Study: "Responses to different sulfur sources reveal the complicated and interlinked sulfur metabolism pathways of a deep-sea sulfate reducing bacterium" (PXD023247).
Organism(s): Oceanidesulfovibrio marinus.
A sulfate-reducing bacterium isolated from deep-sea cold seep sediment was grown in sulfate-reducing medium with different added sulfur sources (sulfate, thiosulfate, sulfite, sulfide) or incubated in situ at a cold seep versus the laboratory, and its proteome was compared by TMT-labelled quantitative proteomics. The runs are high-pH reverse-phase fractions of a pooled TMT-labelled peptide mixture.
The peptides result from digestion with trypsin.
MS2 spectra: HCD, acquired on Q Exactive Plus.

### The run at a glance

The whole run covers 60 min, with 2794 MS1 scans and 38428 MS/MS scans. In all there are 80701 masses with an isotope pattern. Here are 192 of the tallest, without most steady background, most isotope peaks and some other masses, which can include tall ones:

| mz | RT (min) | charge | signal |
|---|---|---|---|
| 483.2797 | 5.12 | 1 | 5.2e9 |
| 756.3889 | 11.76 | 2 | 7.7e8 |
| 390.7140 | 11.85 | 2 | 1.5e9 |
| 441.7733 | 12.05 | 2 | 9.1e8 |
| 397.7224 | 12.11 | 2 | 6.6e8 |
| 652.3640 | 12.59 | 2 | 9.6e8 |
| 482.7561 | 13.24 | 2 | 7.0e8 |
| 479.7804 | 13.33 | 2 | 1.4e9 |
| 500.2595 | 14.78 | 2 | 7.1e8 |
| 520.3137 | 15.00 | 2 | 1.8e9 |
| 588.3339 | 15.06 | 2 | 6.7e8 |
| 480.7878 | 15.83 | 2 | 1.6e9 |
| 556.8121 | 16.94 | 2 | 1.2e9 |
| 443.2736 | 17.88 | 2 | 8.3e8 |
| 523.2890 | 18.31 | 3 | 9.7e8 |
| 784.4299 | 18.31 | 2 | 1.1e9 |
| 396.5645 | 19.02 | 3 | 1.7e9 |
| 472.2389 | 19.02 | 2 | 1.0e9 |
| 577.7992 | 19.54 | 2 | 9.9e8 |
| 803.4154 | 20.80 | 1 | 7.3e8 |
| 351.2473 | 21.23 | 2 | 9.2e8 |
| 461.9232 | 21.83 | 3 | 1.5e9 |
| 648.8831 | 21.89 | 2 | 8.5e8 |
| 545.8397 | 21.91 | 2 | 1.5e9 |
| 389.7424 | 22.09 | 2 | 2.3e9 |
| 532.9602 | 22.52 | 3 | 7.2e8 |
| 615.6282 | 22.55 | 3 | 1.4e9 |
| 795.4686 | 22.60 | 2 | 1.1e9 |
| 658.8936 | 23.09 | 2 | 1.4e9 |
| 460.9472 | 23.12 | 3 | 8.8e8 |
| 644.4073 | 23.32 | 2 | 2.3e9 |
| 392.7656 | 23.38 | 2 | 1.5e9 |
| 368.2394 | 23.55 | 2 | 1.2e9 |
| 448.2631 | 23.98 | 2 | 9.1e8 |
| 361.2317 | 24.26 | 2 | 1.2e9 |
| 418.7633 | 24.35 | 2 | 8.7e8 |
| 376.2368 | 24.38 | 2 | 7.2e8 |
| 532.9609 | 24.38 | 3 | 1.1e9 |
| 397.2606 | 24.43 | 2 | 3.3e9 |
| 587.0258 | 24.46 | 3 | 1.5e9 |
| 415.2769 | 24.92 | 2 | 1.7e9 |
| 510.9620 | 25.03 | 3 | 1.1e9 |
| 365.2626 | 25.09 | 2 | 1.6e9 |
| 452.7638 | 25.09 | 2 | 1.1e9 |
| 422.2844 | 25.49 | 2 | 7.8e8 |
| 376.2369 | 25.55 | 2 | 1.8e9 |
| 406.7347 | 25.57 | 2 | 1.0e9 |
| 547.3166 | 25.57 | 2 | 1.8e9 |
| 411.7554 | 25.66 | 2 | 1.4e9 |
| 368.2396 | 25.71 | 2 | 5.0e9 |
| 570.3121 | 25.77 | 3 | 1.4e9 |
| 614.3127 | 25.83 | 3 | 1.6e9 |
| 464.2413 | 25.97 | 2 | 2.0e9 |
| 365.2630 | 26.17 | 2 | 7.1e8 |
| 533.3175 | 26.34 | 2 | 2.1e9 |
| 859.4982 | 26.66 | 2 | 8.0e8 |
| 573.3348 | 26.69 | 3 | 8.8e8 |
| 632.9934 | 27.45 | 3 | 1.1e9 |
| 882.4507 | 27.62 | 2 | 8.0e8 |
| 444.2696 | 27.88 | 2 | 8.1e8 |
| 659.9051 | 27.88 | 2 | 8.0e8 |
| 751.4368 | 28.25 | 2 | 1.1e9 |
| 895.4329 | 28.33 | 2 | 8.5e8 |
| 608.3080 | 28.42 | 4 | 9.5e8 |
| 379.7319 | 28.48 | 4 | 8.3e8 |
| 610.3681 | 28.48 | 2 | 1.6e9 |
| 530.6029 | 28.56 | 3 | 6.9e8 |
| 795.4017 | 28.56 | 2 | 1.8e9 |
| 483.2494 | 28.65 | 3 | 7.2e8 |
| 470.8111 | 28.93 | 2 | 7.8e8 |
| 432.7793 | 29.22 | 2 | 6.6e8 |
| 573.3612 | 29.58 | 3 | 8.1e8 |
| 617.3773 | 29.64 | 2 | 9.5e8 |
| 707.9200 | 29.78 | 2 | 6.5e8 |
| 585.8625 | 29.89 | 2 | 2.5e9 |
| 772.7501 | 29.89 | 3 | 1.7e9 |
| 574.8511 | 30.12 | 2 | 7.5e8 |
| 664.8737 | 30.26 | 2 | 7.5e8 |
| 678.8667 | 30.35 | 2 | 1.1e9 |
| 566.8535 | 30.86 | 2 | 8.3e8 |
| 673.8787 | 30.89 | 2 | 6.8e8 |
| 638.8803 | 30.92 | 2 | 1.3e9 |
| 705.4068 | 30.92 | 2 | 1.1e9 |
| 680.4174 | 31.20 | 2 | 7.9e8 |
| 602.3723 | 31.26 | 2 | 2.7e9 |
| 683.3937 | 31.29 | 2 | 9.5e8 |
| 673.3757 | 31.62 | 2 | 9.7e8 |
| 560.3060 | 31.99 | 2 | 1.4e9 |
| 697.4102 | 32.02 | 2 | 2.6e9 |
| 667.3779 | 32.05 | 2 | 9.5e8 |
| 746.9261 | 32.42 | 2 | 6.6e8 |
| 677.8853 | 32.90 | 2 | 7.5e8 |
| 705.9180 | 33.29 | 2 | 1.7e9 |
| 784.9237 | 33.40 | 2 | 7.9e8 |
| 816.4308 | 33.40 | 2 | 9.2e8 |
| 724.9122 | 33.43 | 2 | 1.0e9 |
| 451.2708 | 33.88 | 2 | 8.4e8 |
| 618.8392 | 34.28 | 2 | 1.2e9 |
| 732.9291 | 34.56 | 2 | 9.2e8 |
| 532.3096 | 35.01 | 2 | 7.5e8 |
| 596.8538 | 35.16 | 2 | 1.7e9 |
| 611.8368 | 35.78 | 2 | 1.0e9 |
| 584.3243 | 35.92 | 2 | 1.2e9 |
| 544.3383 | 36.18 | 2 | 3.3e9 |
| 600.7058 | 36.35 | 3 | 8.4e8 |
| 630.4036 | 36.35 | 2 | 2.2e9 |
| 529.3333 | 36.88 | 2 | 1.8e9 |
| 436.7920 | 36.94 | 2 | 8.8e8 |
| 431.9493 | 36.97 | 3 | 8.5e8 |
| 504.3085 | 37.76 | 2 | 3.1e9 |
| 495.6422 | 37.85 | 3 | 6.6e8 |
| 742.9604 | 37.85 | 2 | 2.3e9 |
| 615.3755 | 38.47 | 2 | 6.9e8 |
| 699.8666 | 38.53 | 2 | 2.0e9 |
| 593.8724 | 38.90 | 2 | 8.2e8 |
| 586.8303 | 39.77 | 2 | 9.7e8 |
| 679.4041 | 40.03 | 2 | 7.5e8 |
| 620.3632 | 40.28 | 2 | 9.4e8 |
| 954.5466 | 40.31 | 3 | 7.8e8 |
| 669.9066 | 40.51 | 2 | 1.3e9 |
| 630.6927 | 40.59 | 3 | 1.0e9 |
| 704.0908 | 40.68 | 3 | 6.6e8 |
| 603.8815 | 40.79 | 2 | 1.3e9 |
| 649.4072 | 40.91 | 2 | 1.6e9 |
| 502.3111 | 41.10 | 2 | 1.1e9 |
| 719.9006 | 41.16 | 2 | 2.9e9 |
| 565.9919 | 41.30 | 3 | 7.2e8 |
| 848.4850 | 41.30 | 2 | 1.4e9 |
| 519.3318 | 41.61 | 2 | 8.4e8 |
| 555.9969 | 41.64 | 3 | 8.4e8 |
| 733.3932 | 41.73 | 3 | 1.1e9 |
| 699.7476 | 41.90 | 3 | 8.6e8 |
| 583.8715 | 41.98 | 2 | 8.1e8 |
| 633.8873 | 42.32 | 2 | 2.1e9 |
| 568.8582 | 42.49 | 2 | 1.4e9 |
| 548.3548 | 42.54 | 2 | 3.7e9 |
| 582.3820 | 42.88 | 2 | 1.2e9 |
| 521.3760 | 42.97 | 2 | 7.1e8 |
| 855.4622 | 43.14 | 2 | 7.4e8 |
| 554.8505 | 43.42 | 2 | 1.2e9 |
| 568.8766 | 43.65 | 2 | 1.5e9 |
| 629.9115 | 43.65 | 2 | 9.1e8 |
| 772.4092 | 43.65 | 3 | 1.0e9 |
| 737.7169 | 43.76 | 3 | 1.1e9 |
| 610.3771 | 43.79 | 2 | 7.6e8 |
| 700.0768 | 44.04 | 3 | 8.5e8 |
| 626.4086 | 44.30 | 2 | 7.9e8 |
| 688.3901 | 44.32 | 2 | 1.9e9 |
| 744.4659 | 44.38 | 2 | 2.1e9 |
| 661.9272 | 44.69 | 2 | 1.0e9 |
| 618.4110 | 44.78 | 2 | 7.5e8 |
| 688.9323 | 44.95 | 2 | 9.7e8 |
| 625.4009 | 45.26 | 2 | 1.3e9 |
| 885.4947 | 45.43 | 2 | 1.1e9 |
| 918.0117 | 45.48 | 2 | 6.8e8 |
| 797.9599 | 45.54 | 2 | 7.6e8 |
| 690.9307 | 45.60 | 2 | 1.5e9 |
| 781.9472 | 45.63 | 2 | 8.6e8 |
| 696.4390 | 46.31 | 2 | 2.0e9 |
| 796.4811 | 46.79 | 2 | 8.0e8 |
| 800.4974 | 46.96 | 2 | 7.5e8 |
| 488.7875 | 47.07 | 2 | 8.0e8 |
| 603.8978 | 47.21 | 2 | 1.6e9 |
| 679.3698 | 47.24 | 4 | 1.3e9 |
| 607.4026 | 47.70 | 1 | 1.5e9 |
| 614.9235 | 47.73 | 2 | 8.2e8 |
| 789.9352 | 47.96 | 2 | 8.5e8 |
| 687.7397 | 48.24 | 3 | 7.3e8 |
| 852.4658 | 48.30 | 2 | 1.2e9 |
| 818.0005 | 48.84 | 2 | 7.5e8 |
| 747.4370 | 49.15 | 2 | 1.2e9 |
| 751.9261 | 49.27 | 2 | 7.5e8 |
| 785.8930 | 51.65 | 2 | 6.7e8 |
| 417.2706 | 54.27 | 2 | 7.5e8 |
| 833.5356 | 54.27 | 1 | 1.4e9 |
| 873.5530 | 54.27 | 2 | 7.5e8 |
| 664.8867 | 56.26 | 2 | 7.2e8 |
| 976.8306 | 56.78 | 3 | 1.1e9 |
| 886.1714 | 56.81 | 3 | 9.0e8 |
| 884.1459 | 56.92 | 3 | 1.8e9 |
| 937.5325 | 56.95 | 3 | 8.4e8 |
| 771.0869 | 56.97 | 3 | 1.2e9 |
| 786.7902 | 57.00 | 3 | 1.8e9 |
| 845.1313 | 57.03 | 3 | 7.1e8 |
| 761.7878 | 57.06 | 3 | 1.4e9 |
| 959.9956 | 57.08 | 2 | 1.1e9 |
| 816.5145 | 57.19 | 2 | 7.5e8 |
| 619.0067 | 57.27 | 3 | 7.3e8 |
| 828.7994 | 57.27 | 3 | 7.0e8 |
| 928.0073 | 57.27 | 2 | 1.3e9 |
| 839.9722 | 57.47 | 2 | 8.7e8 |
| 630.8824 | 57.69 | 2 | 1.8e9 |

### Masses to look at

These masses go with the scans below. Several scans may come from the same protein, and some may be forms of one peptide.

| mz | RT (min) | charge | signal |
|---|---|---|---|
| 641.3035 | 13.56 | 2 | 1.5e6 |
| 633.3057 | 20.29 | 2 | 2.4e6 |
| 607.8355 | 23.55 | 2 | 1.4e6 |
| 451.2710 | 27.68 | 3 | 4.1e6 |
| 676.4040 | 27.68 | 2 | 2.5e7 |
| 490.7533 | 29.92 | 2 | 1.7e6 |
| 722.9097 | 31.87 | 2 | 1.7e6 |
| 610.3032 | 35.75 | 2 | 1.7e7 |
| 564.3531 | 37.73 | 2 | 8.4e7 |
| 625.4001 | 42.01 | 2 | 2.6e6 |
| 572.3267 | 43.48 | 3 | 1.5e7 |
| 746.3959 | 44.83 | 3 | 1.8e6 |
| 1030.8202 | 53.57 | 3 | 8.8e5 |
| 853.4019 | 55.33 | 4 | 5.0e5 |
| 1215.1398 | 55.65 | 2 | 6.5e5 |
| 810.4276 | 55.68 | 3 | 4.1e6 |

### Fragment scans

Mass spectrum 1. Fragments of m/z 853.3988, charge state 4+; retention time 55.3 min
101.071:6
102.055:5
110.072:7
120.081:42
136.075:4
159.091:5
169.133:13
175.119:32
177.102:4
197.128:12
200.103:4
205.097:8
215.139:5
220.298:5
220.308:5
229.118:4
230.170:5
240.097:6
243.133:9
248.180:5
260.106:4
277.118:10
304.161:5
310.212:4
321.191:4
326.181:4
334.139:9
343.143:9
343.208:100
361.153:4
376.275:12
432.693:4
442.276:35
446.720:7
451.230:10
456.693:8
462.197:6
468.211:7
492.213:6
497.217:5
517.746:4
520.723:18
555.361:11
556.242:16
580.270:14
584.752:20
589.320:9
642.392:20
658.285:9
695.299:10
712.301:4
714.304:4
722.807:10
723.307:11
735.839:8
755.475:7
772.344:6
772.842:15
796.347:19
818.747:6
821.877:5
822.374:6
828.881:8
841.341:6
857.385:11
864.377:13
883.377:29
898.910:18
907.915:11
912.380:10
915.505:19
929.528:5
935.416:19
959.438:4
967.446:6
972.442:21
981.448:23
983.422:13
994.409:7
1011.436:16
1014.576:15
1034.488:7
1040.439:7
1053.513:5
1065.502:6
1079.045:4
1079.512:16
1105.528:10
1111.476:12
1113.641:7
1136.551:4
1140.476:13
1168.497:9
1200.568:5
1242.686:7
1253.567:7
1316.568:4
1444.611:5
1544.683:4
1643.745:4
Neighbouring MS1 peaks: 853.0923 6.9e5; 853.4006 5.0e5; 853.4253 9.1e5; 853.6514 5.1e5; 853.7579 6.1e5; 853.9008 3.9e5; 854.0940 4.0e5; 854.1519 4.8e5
Identified fragments: none
Call: unknown

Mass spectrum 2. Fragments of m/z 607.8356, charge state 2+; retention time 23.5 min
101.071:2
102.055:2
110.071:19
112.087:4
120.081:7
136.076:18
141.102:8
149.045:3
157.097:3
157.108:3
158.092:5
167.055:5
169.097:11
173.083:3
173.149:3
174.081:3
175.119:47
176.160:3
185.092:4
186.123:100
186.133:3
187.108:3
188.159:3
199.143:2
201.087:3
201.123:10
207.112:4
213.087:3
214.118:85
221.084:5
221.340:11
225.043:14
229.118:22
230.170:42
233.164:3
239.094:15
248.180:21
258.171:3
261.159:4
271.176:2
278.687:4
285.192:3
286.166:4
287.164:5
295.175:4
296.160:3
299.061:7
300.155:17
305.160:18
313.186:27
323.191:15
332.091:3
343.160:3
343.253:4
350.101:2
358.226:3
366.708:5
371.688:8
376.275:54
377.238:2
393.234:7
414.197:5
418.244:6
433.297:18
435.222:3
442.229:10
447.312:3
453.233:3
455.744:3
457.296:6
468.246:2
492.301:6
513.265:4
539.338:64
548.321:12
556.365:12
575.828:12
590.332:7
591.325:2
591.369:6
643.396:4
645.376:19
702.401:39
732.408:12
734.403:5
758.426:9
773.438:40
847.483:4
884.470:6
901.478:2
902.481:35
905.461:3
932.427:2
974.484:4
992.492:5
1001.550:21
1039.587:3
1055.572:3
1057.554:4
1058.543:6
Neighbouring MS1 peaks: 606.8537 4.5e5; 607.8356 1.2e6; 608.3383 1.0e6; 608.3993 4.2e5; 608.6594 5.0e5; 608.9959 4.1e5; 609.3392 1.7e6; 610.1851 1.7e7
Identified fragments: 186.12: a2; 214.12: b2; 539.34: y2; 376.28: y1; 230.17: cleaved tag; 773.44: y4; 702.40: y3; 902.48: y5; 313.19: b3; 229.12: internal VE; 1001.55: y6; 136.08: Imm-Y; 300.16: internal VEA; 201.12: internal VE-CO; 442.23: b4; 884.47: y5-H2O; 513.27: b5; 295.18: b3-H2O; 285.19: a3; 296.16: b3-NH3; 201.09: internal EA; 199.14: internal VV; 102.06: Imm-E
Call: NVVEAYYK[TMT6plex]
Probability correct: 99%

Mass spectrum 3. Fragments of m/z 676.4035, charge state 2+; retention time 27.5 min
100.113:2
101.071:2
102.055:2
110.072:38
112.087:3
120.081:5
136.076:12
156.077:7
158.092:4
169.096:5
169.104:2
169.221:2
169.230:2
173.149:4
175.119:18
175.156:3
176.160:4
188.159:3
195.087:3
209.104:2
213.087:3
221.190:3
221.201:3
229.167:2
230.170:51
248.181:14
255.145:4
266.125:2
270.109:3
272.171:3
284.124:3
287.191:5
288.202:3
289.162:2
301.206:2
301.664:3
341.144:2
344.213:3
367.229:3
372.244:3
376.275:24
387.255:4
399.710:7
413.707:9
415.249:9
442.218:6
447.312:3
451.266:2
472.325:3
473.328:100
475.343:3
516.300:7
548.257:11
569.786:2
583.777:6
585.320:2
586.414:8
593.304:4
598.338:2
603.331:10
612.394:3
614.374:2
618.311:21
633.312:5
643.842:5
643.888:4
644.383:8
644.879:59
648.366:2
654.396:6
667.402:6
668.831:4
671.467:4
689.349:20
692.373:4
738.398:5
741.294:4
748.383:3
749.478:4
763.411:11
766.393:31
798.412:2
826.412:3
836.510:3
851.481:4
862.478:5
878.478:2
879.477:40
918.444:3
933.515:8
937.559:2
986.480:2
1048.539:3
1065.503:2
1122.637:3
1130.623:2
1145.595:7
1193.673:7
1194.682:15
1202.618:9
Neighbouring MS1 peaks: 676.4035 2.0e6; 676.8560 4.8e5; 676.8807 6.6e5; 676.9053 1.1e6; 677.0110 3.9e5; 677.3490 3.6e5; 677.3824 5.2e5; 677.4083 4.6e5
Identified fragments: 473.33: y2; 230.17: cleaved tag; 879.48: b7; 766.39: b6; 376.28: y1; 136.08: Imm-Y; 603.33: b5; 415.25: b3; 586.41: y3; 516.30: b4; 667.40: precursor-H2O++; 738.40: a6; 287.19: b1; 387.26: a3; 851.48: a7; 749.48: y4; 344.21: b2; 836.51: y5; 748.38: b6-H2O; 937.56: y6; 585.32: b5-H2O
Call: [TMT6plex]-GGATSYIPK[TMT6plex]
Probability correct: 99%

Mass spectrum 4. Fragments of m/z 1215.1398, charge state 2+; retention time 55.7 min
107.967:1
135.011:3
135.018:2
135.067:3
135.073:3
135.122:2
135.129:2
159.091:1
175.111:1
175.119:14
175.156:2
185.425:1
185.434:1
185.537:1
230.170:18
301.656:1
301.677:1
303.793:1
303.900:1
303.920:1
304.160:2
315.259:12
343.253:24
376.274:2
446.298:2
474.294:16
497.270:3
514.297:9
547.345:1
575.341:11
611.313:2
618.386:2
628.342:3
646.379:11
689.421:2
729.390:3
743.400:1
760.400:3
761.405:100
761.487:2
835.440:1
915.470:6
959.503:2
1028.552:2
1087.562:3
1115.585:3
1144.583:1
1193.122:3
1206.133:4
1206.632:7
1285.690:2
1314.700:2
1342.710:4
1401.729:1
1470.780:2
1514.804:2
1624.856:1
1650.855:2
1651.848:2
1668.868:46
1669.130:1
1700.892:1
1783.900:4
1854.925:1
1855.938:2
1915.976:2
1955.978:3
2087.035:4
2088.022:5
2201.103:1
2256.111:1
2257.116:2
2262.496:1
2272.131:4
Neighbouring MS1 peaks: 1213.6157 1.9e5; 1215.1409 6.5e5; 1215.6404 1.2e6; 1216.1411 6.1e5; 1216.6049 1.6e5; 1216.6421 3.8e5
Identified fragments: 761.41: b5; 1668.87: y15; 343.25: b1; 230.17: cleaved tag; 474.29: b2; 175.12: y1; 315.26: a1; 575.34: b3; 646.38: b4; 514.30: y4; 1206.63: precursor-NH3++; 915.47: y7; 2088.02: y19 M+1; 1783.90: y16; 1342.71: y12; 1206.13: precursor-H2O++; 2087.04: y19; 1115.59: y9; 628.34: y5; 729.39: y6; 1955.98: y18; 1087.56: b8; 497.27: y4-NH3; 1651.85: y15-NH3; 1314.70: b11; 959.50: b7; 1285.69: y11; 1855.94: y17 M+1; 1028.55: y8; 1514.80: b13; 446.30: a2; 1470.78: y13; 618.39: a4; 1915.98: b16; 304.16: y2; 611.31: y5-NH3; 1650.86: y15-H2O; 1144.58: b9; 1854.93: y17; 1401.73: b12; 743.40: b5-H2O; 547.35: a3; 1700.89: b14; 159.09: Imm-W
Call: [TMT6plex]-IMTADPTQGGLSLWTNPLER
Probability correct: 99%

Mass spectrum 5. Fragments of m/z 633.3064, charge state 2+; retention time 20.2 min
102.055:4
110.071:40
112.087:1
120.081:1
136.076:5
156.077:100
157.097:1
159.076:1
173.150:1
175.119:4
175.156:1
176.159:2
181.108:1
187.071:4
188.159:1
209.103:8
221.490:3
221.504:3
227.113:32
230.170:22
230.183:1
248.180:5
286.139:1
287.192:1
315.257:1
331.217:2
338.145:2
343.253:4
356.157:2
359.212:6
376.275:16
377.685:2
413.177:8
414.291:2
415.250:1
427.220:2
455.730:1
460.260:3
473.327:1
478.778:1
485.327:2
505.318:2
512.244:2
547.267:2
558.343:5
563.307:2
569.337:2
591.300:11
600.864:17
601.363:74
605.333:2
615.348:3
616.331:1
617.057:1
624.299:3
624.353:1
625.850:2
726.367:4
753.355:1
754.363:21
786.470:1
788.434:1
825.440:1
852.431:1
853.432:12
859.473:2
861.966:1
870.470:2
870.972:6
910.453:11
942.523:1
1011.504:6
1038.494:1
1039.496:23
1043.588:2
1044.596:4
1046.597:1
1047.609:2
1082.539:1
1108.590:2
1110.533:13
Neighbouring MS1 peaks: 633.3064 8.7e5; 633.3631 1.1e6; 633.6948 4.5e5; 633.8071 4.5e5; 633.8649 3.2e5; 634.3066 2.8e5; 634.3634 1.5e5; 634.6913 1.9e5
Identified fragments: 156.08: y1; 110.07: Imm-H; 227.11: y2; 1039.50: b7; 230.17: cleaved tag; 754.36: b4; 1110.53: b8; 853.43: b5; 591.30: b3; 910.45: b6; 209.10: y2-H2O; 413.18: y4; 359.21: b1; 1011.50: a7; 136.08: Imm-Y; 102.06: Imm-E; 187.07: internal GE; 726.37: a4; 624.30: precursor-H2O++; 460.26: b2; 338.15: y3-H2O; 512.24: y5; 356.16: y3; 331.22: a1; 563.31: a3; 1082.54: a8; 825.44: a5; 286.14: internal VGE; 159.08: internal GE-CO; 157.10: internal VG
Call: [TMT6plex]-ETMYVGEAH
Probability correct: 99%

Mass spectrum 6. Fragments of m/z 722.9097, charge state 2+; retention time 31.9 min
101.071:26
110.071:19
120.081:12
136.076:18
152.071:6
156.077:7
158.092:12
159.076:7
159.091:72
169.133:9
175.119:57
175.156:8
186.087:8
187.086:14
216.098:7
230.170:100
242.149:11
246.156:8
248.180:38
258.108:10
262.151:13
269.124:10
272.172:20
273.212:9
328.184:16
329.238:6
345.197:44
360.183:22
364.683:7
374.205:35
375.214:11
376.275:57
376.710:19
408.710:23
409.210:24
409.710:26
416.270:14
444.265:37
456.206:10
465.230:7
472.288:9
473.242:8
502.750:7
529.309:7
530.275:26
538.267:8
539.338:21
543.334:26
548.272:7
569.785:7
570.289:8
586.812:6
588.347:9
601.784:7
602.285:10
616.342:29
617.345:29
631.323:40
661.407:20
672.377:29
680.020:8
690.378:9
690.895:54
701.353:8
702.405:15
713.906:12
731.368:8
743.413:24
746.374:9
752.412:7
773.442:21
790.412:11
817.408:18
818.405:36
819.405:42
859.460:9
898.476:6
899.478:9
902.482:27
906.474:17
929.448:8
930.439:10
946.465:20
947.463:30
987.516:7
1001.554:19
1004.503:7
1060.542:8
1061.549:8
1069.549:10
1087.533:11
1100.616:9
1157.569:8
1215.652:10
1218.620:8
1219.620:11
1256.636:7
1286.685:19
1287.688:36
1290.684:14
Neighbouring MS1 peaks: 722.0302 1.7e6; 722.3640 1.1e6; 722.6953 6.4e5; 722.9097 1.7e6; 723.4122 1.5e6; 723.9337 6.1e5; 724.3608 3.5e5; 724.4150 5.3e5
Relative to scan 2, the neutral mass is about 230.15 Da heavier. The peaks in common include scan 2's y1, y2, y3, y4, y5 and y6. Shifted by that mass: scan 2's b2 to 444.27, b3 to 543.33, b4 to 672.38, b5 to 743.41.
Identified fragments: 230.17: cleaved tag; 376.28: y1; 345.20: b1; 444.27: b2; 672.38: b4; 902.48: y5; 543.33: b3; 743.41: b5; 773.44: y4; 539.34: y2; 1001.55: y6; 136.08: Imm-Y; 906.47: b6; 702.41: y3; 416.27: a2; 713.91: precursor-H2O++; 1069.55: b7; 1100.62: y7
Call: [TMT6plex]-N[Deamidated]VVEAYYK[TMT6plex]
Probability correct: 99%

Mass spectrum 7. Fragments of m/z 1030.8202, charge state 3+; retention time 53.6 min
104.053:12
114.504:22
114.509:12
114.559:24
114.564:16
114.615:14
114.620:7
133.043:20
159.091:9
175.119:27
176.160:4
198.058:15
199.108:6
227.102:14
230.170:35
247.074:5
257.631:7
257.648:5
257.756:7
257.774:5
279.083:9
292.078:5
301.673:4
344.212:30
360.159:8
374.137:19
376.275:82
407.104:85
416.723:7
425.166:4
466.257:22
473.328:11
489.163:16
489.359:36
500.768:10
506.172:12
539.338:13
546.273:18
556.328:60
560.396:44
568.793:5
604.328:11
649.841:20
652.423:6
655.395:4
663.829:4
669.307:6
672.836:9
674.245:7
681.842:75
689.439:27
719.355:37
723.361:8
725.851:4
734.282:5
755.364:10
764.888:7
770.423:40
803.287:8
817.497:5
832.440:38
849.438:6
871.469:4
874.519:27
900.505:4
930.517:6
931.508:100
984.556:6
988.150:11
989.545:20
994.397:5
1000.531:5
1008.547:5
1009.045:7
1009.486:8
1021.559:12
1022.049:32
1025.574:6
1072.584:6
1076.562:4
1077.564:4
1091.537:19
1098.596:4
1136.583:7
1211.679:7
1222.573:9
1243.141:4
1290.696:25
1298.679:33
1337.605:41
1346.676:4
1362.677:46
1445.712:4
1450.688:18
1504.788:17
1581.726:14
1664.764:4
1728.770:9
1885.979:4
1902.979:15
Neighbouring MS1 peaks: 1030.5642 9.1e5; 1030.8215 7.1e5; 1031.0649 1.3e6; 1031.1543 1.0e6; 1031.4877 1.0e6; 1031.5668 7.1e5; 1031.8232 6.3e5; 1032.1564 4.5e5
Identified fragments: 931.51: b6; 407.10: internal C[Carbamidomethyl]MD; 376.28: y1; 681.84: y10++; 1362.68: y10; 560.40: y3; 1337.61: b9; 832.44: b5; 719.36: b4; 489.36: y2; 230.17: cleaved tag; 1298.68: y10-CH4SO; 344.21: b1; 874.52: y6; 689.44: y4; 649.84: y10-CH4SO++; 133.04: Imm-C(cam); 989.55: y7; 1091.54: b7; 374.14: internal M[Oxidation]PE; 1450.69: b10; 489.16: internal PEM[Oxidation]D; 227.10: internal PE; 1581.73: b11; 506.17: internal VC[Carbamidomethyl]MD; 104.05: Imm-M; 604.33: b3; 755.36: y11++; 672.84: y10-H2O++; 279.08: internal MM[Oxidation]; 1728.77: b12; 1222.57: b8; 1009.49: precursor-CH4SO+++; 360.16: internal MDI; 723.36: y11-CH4SO++; 1136.58: y8; 674.25: internal PEM[Oxidation]DGQ; 1072.58: y8-CH4SO; 199.11: internal PE-CO; 247.07: internal MD; 817.50: y5; 292.08: internal C[Carbamidomethyl]M; 568.79: y8++; 1445.71: y11-CH4SO; 1664.76: b12-CH4SO
Call: [TMT6plex]-NPYDLVC[Carbamidomethyl]MDIMM[Oxidation]PEM[Oxidation]DGQEALK[TMT6plex]
Probability correct: 95%

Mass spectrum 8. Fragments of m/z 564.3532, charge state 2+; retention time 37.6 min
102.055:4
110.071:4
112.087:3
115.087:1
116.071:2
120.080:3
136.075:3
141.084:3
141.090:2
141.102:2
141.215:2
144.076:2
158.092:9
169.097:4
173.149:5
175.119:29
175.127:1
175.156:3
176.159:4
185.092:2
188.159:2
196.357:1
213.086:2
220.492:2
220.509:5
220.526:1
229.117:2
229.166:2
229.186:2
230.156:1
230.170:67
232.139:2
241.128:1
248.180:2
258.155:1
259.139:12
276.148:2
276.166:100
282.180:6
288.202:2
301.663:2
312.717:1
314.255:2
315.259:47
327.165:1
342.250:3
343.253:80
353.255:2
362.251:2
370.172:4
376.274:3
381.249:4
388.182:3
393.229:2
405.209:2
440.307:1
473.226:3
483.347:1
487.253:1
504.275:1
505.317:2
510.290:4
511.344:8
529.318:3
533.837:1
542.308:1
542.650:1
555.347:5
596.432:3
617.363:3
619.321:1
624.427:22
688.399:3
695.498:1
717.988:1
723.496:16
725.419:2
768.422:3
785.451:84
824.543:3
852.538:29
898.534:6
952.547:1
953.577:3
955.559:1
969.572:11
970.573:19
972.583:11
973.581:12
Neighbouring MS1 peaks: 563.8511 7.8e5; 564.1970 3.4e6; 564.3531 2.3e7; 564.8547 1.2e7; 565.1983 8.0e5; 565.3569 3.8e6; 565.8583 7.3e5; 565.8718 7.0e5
Identified fragments: 276.17: y2; 785.45: y7; 343.25: b1; 230.17: cleaved tag; 315.26: a1; 852.54: b6; 175.12: y1; 624.43: b4; 723.50: b5; 259.14: y2-NH3; 158.09: y1-NH3; 511.34: b3; 282.18: internal PAL; 555.35: precursor-H2O++; 381.25: internal PALV; 510.29: internal PALVE; 169.10: internal PA; 102.06: Imm-E; 768.42: y7-NH3; 112.09: Imm-R-NH3; 824.54: a6; 617.36: y5; 953.58: b7; 688.40: y6; 388.18: y3-NH3; 596.43: a4; 393.23: y7++; 141.10: internal PA-CO; 405.21: y3; 229.12: internal VE; 487.25: y4-NH3; 504.28: y4; 258.16: y2-H2O; 483.35: a3; 695.50: a5; 440.31: b2
Call: [TMT6plex]-LPALVETR
Probability correct: 99%

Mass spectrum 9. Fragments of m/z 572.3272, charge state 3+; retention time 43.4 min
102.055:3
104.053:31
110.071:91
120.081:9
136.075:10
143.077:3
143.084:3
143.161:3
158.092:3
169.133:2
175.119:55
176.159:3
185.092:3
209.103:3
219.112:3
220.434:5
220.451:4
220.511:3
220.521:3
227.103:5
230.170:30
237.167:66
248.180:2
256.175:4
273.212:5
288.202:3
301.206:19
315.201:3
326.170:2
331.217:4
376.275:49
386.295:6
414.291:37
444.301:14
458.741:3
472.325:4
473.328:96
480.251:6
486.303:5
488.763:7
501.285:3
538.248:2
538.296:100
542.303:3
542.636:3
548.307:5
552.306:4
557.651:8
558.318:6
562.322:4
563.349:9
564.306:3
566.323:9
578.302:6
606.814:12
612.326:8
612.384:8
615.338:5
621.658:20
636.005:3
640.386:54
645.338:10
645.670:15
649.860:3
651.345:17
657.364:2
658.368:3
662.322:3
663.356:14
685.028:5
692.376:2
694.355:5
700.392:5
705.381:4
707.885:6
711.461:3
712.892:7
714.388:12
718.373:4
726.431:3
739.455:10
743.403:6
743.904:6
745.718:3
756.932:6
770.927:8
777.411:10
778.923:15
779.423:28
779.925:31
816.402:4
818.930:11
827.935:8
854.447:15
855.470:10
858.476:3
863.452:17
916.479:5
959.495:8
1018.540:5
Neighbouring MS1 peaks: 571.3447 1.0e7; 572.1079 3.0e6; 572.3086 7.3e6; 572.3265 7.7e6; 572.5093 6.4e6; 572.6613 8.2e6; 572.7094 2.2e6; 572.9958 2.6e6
Identified fragments: none
Call: unassigned

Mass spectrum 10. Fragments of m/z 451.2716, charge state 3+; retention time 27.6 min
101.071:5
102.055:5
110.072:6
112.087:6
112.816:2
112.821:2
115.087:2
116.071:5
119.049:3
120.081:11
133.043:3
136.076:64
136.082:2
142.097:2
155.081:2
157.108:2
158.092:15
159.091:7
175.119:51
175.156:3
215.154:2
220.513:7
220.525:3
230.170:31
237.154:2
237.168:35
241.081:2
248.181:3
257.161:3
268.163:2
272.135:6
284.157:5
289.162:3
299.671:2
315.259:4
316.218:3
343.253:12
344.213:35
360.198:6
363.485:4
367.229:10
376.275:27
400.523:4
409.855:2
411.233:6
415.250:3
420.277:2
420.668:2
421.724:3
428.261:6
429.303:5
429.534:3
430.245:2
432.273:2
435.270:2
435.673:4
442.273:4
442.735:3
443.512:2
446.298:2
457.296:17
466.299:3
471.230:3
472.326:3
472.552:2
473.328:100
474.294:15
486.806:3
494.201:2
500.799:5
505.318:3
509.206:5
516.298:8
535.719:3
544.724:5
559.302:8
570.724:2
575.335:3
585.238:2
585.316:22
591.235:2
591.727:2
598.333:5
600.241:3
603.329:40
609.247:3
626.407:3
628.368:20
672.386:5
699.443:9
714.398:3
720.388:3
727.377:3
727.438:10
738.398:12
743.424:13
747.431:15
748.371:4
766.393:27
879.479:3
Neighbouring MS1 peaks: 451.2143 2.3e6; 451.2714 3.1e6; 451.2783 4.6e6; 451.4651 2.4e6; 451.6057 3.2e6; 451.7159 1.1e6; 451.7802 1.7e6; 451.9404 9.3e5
The same neutral mass as scan 3, in a different charge state and at about the same time. Shared peaks include scan 3's b2, b3, b4, b5, b6, b7, y1 and y2.
Identified fragments: 473.33: y2; 136.08: Imm-Y; 603.33: b5; 237.17: y2++; 344.21: b2; 230.17: cleaved tag; 376.28: y1; 766.39: b6; 585.32: b5-H2O; 738.40: a6; 516.30: b4; 316.22: a2; 415.25: b3; 575.34: a5; 879.48: b7
Call: [TMT6plex]-GGATSYIPK[TMT6plex]
Probability correct: 99%

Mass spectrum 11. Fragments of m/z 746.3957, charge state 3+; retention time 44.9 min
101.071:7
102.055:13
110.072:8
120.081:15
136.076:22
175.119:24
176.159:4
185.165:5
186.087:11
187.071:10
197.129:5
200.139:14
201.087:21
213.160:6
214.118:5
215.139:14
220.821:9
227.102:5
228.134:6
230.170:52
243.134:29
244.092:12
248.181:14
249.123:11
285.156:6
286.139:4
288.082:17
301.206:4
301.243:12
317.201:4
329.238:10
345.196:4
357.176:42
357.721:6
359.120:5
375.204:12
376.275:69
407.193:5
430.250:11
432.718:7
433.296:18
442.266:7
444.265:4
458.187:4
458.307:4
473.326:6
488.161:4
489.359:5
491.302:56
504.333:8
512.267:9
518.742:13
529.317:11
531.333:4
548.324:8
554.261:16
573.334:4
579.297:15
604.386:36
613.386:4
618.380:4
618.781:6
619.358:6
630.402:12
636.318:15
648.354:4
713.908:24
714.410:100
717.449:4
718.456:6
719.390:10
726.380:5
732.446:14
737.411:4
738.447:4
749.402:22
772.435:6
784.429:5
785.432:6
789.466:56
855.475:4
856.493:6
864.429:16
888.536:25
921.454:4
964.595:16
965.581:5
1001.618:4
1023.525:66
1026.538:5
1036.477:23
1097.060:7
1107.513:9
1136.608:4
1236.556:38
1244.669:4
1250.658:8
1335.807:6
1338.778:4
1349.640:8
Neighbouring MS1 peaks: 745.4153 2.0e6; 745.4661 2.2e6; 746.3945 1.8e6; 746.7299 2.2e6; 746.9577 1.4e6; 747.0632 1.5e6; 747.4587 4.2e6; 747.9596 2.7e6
Identified fragments: 376.28: y1; 491.30: y2; 789.47: y5; 230.17: cleaved tag; 357.18: internal QLD; 1236.56: b10; 604.39: y3; 888.54: y6; 1036.48: b8; 749.40: b5; 136.08: Imm-Y; 288.08: internal DGD; 864.43: b6; 636.32: b4; 579.30: b3; 732.45: y4; 102.06: Imm-E; 244.09: internal GDA; 1107.51: b9; 1349.64: b11; 101.07: Imm-Q; 772.44: y5-NH3; 357.72: y4-H2O++; 285.16: internal VGQ; 359.12: internal DGDA; 921.45: b7; 286.14: internal GLD; 345.20: b1; 317.20: a1; 1001.62: y7
Call: [TMT6plex]-DYAGLDGDAEIVGQLDK[TMT6plex]
Probability correct: 99%

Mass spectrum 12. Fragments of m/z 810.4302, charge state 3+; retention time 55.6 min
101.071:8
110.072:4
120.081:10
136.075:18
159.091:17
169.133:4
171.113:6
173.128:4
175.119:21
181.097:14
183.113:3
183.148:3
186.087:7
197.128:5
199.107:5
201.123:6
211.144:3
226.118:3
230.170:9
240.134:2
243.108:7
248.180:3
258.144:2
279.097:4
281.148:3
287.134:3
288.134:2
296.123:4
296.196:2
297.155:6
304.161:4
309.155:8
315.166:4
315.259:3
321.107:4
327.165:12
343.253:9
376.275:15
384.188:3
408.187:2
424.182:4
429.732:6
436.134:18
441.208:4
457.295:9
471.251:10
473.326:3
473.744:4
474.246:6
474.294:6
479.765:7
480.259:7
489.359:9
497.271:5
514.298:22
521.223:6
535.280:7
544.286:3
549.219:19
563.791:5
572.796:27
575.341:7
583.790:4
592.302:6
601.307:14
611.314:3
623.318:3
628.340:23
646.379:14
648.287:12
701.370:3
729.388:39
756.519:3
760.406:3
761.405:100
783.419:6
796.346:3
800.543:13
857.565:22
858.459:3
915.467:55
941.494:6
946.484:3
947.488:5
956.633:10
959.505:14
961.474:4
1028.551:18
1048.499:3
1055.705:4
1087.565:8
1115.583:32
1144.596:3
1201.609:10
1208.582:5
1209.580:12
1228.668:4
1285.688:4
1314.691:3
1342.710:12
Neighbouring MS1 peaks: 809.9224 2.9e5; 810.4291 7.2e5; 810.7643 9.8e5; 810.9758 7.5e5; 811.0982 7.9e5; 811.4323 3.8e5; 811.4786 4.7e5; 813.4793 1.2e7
Same neutral mass as scan 4, in a different charge state and at about the same time. The peaks in common include that scan's y4, y5, y6, y7, y8, y9, y11 and y12.
Identified fragments: 761.41: b5; 915.47: y7; 729.39: y6; 1115.58: y9; 628.34: y5; 514.30: y4; 175.12: y1; 1028.55: y8; 159.09: Imm-W; 646.38: b4; 959.51: b7; 181.10: internal PT-H2O; 1342.71: y12; 327.17: internal PTQ; 1201.61: b10; 230.17: cleaved tag; 343.25: b1; 309.16: internal PTQ-H2O; 1087.57: b8; 101.07: Imm-Q; 243.11: internal QGG; 575.34: b3; 186.09: internal QG; 474.29: b2; 201.12: internal LS; 941.49: b7-H2O; 171.11: internal GL; 497.27: y4-NH3; 199.11: internal PT; 173.13: internal LS-CO; 304.16: y2; 441.21: internal PTQGG; 315.17: internal GGLS; 1228.67: y10; 1285.69: y11; 384.19: internal PTQG; 183.11: internal LS-H2O; 183.15: internal PL-CO; 611.31: y5-NH3; 211.14: internal PL; 1314.69: b11; 287.13: y2-NH3; 858.46: b6; 315.26: a1; 258.14: internal GLS; 240.13: internal GLS-H2O; 288.13: internal WT
Call: [TMT6plex]-IMTADPTQGGLSLWTNPLER
Probability correct: 99%

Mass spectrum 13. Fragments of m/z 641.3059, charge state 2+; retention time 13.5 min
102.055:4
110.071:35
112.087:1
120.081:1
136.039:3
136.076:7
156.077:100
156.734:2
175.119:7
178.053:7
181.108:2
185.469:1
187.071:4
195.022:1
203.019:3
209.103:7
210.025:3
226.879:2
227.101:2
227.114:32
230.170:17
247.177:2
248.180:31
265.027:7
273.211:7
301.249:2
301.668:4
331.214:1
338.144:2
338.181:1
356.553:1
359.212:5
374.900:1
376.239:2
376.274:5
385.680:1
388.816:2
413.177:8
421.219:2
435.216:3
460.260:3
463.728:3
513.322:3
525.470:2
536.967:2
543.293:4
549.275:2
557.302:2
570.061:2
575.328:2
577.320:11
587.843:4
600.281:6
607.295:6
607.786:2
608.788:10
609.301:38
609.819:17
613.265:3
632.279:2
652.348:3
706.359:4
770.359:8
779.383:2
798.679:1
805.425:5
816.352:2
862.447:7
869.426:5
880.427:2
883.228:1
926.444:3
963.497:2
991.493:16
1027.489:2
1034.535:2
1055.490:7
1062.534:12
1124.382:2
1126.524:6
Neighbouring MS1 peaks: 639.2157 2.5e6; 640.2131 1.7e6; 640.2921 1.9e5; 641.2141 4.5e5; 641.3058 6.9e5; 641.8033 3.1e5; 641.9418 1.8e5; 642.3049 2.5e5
Against scan 5, the neutral mass is about 16.00 Da heavier. The peaks in common include scan 5's b1, b2, y1, y2 and y4. Moved by the same mass: that scan's b3 to 607.30, b4 to 770.36, b5 to 869.43, b6 to 926.44, b7 to 1055.49.
Identified fragments: 156.08: y1; 609.30: precursor-CH4SO++; 110.07: Imm-H; 227.11: y2; 230.17: cleaved tag; 991.49: b7-CH4SO; 1062.53: b8-CH4SO; 770.36: b4; 413.18: y4; 1055.49: b7; 136.08: Imm-Y; 209.10: y2-H2O; 862.45: b6-CH4SO; 607.30: b3; 1126.52: b8; 359.21: b1; 869.43: b5; 805.43: b5-CH4SO; 706.36: b4-CH4SO; 102.06: Imm-E; 187.07: internal GE; 543.29: b3-CH4SO; 926.44: b6; 460.26: b2; 1027.49: a7; 338.14: y3-H2O; 331.21: a1
Call: [TMT6plex]-ETM[Oxidation]YVGEAH
Probability correct: 99%

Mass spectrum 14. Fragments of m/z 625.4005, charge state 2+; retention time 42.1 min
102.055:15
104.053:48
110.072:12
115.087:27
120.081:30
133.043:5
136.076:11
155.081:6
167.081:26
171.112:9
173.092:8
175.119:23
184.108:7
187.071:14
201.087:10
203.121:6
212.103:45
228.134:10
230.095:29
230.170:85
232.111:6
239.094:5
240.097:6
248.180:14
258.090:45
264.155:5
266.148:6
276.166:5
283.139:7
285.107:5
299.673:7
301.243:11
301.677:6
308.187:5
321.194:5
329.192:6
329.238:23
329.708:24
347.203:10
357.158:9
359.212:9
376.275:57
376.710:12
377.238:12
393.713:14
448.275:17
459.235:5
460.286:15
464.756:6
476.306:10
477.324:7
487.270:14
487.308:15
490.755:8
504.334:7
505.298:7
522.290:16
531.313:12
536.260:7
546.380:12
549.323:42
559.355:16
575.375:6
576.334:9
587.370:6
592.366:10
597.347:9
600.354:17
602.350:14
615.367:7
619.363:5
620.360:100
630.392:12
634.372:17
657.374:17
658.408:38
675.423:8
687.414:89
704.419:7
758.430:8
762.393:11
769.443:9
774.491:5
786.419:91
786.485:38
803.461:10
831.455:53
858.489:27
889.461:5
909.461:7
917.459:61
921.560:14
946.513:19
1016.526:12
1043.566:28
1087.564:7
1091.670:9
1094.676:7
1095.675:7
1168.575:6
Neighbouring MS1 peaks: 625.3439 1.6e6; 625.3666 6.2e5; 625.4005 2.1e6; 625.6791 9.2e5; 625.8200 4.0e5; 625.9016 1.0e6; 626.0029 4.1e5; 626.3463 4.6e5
Identified fragments: 230.17: cleaved tag; 376.28: y1; 120.08: Imm-F; 329.24: b1; 102.06: Imm-E; 921.56: y6; 546.38: y3; 301.24: a1; 476.31: b2; 675.42: y4; 704.42: b4; 575.38: b3; 774.49: y5
Call: [TMT6plex]-VFVEGLK[TMT6plex]
Probability correct: 90%

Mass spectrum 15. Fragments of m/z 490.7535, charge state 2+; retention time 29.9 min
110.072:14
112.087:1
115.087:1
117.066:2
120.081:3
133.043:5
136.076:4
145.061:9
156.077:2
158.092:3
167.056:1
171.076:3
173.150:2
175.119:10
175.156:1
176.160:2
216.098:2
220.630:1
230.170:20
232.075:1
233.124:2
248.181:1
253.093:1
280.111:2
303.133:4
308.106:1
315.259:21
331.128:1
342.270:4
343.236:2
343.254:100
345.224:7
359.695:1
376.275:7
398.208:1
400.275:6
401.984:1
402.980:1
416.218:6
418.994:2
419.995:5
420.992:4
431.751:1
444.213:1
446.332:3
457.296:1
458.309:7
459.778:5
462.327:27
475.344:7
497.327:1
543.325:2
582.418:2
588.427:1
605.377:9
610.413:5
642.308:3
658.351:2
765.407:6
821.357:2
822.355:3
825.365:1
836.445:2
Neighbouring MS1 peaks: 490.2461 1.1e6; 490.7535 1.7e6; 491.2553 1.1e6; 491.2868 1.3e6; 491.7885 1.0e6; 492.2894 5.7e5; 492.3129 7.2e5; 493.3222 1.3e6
Identified fragments: 175.12: y1; 145.06: b2; 605.38: y5; 345.22: y3; 458.31: y4; 765.41: y6; 133.04: Imm-C(cam); 158.09: y1-NH3; 120.08: Imm-F; 216.10: b3; 117.07: a2; 836.45: y7; 112.09: Imm-R-NH3
Call: SGAC[Carbamidomethyl]FLGLR
Probability correct: 99%

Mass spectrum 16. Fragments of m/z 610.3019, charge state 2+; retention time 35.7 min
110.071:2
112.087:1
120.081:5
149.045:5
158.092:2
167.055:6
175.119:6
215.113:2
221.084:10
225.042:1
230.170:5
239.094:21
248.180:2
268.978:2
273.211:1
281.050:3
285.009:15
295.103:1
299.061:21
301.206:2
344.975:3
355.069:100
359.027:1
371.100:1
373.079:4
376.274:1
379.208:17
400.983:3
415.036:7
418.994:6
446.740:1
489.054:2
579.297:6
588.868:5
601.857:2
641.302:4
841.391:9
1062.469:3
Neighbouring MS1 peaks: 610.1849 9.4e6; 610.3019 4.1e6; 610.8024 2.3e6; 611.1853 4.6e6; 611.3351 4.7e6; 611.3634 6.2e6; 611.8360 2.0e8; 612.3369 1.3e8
Identified fragments: 379.21: y3; 841.39: b5; 175.12: y1; 579.30: b3; 230.17: cleaved tag; 120.08: Imm-F; 641.30: y5; 301.21: b1; 158.09: y1-NH3; 215.11: y2-NH3; 112.09: Imm-R-NH3; 273.21: a1
Call: [TMT6plex]-AYDFDFGR
Probability correct: 98%

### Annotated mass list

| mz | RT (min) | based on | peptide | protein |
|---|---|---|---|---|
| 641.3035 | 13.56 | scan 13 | [TMT6plex]-ETM[Oxidation]YVGEAH | SAM-dependent methyltransferase (A0A6P1ZFA9) |
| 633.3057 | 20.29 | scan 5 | [TMT6plex]-ETMYVGEAH | SAM-dependent methyltransferase (A0A6P1ZFA9) |
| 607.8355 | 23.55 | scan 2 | NVVEAYYK[TMT6plex] | Response regulator (A0A6P1ZPW9) |
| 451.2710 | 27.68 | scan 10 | [TMT6plex]-GGATSYIPK[TMT6plex] | Response regulator (A0A6P1ZPW9) |
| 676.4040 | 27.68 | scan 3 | [TMT6plex]-GGATSYIPK[TMT6plex] | Response regulator (A0A6P1ZPW9) |
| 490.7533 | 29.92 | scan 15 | SGAC[Carbamidomethyl]FLGLR | STAS domain-containing protein (A0A6P1ZLS5) |
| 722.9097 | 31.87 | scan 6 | [TMT6plex]-N[Deamidated]VVEAYYK[TMT6plex] | Response regulator (A0A6P1ZPW9) |
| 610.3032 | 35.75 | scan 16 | [TMT6plex]-AYDFDFGR | SAM-dependent methyltransferase (A0A6P1ZFA9) |
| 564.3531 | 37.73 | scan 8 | [TMT6plex]-LPALVETR | STAS domain-containing protein (A0A6P1ZLS5) |
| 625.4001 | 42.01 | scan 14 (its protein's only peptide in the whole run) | [TMT6plex]-VFVEGLK[TMT6plex] | histidine kinase (A0A6P1ZEC0) (rests on one peptide) |
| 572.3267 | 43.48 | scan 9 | not assigned | - |
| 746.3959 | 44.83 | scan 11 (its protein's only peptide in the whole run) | [TMT6plex]-DYAGLDGDAEIVGQLDK[TMT6plex] | mraZ (rests on one peptide) |
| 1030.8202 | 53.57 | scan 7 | [TMT6plex]-NPYDLVC[Carbamidomethyl]MDIMM[Oxidation]PEM[Oxidation]DGQEALK[TMT6plex] | Response regulator (A0A6P1ZPW9) |
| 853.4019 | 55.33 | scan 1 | not assigned | - |
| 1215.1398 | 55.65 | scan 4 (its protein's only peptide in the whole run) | [TMT6plex]-IMTADPTQGGLSLWTNPLER | Uncharacterized protein (A0ABX6NBU6) (rests on one peptide) |
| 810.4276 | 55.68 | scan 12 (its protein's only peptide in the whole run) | [TMT6plex]-IMTADPTQGGLSLWTNPLER | Uncharacterized protein (A0ABX6NBU6) (rests on one peptide) |

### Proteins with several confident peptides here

- Scans 2, 3, 6, 7 and 10: 3 peptides of Response regulator (DQK91_01115, A0A6P1ZPW9). These scans cover residues 47-68 and 98-114 of its 132 residues.
- Scans 5, 13 and 16: 2 peptides of SAM-dependent methyltransferase (DQK91_18630, A0A6P1ZFA9). These scans cover residues 45-53 and 70-77 of its 304 residues.
- Scans 8 and 15: 2 peptides of STAS domain-containing protein (DQK91_02215, A0A6P1ZLS5). These scans cover residues 51-59 and 132-139 of its 421 residues.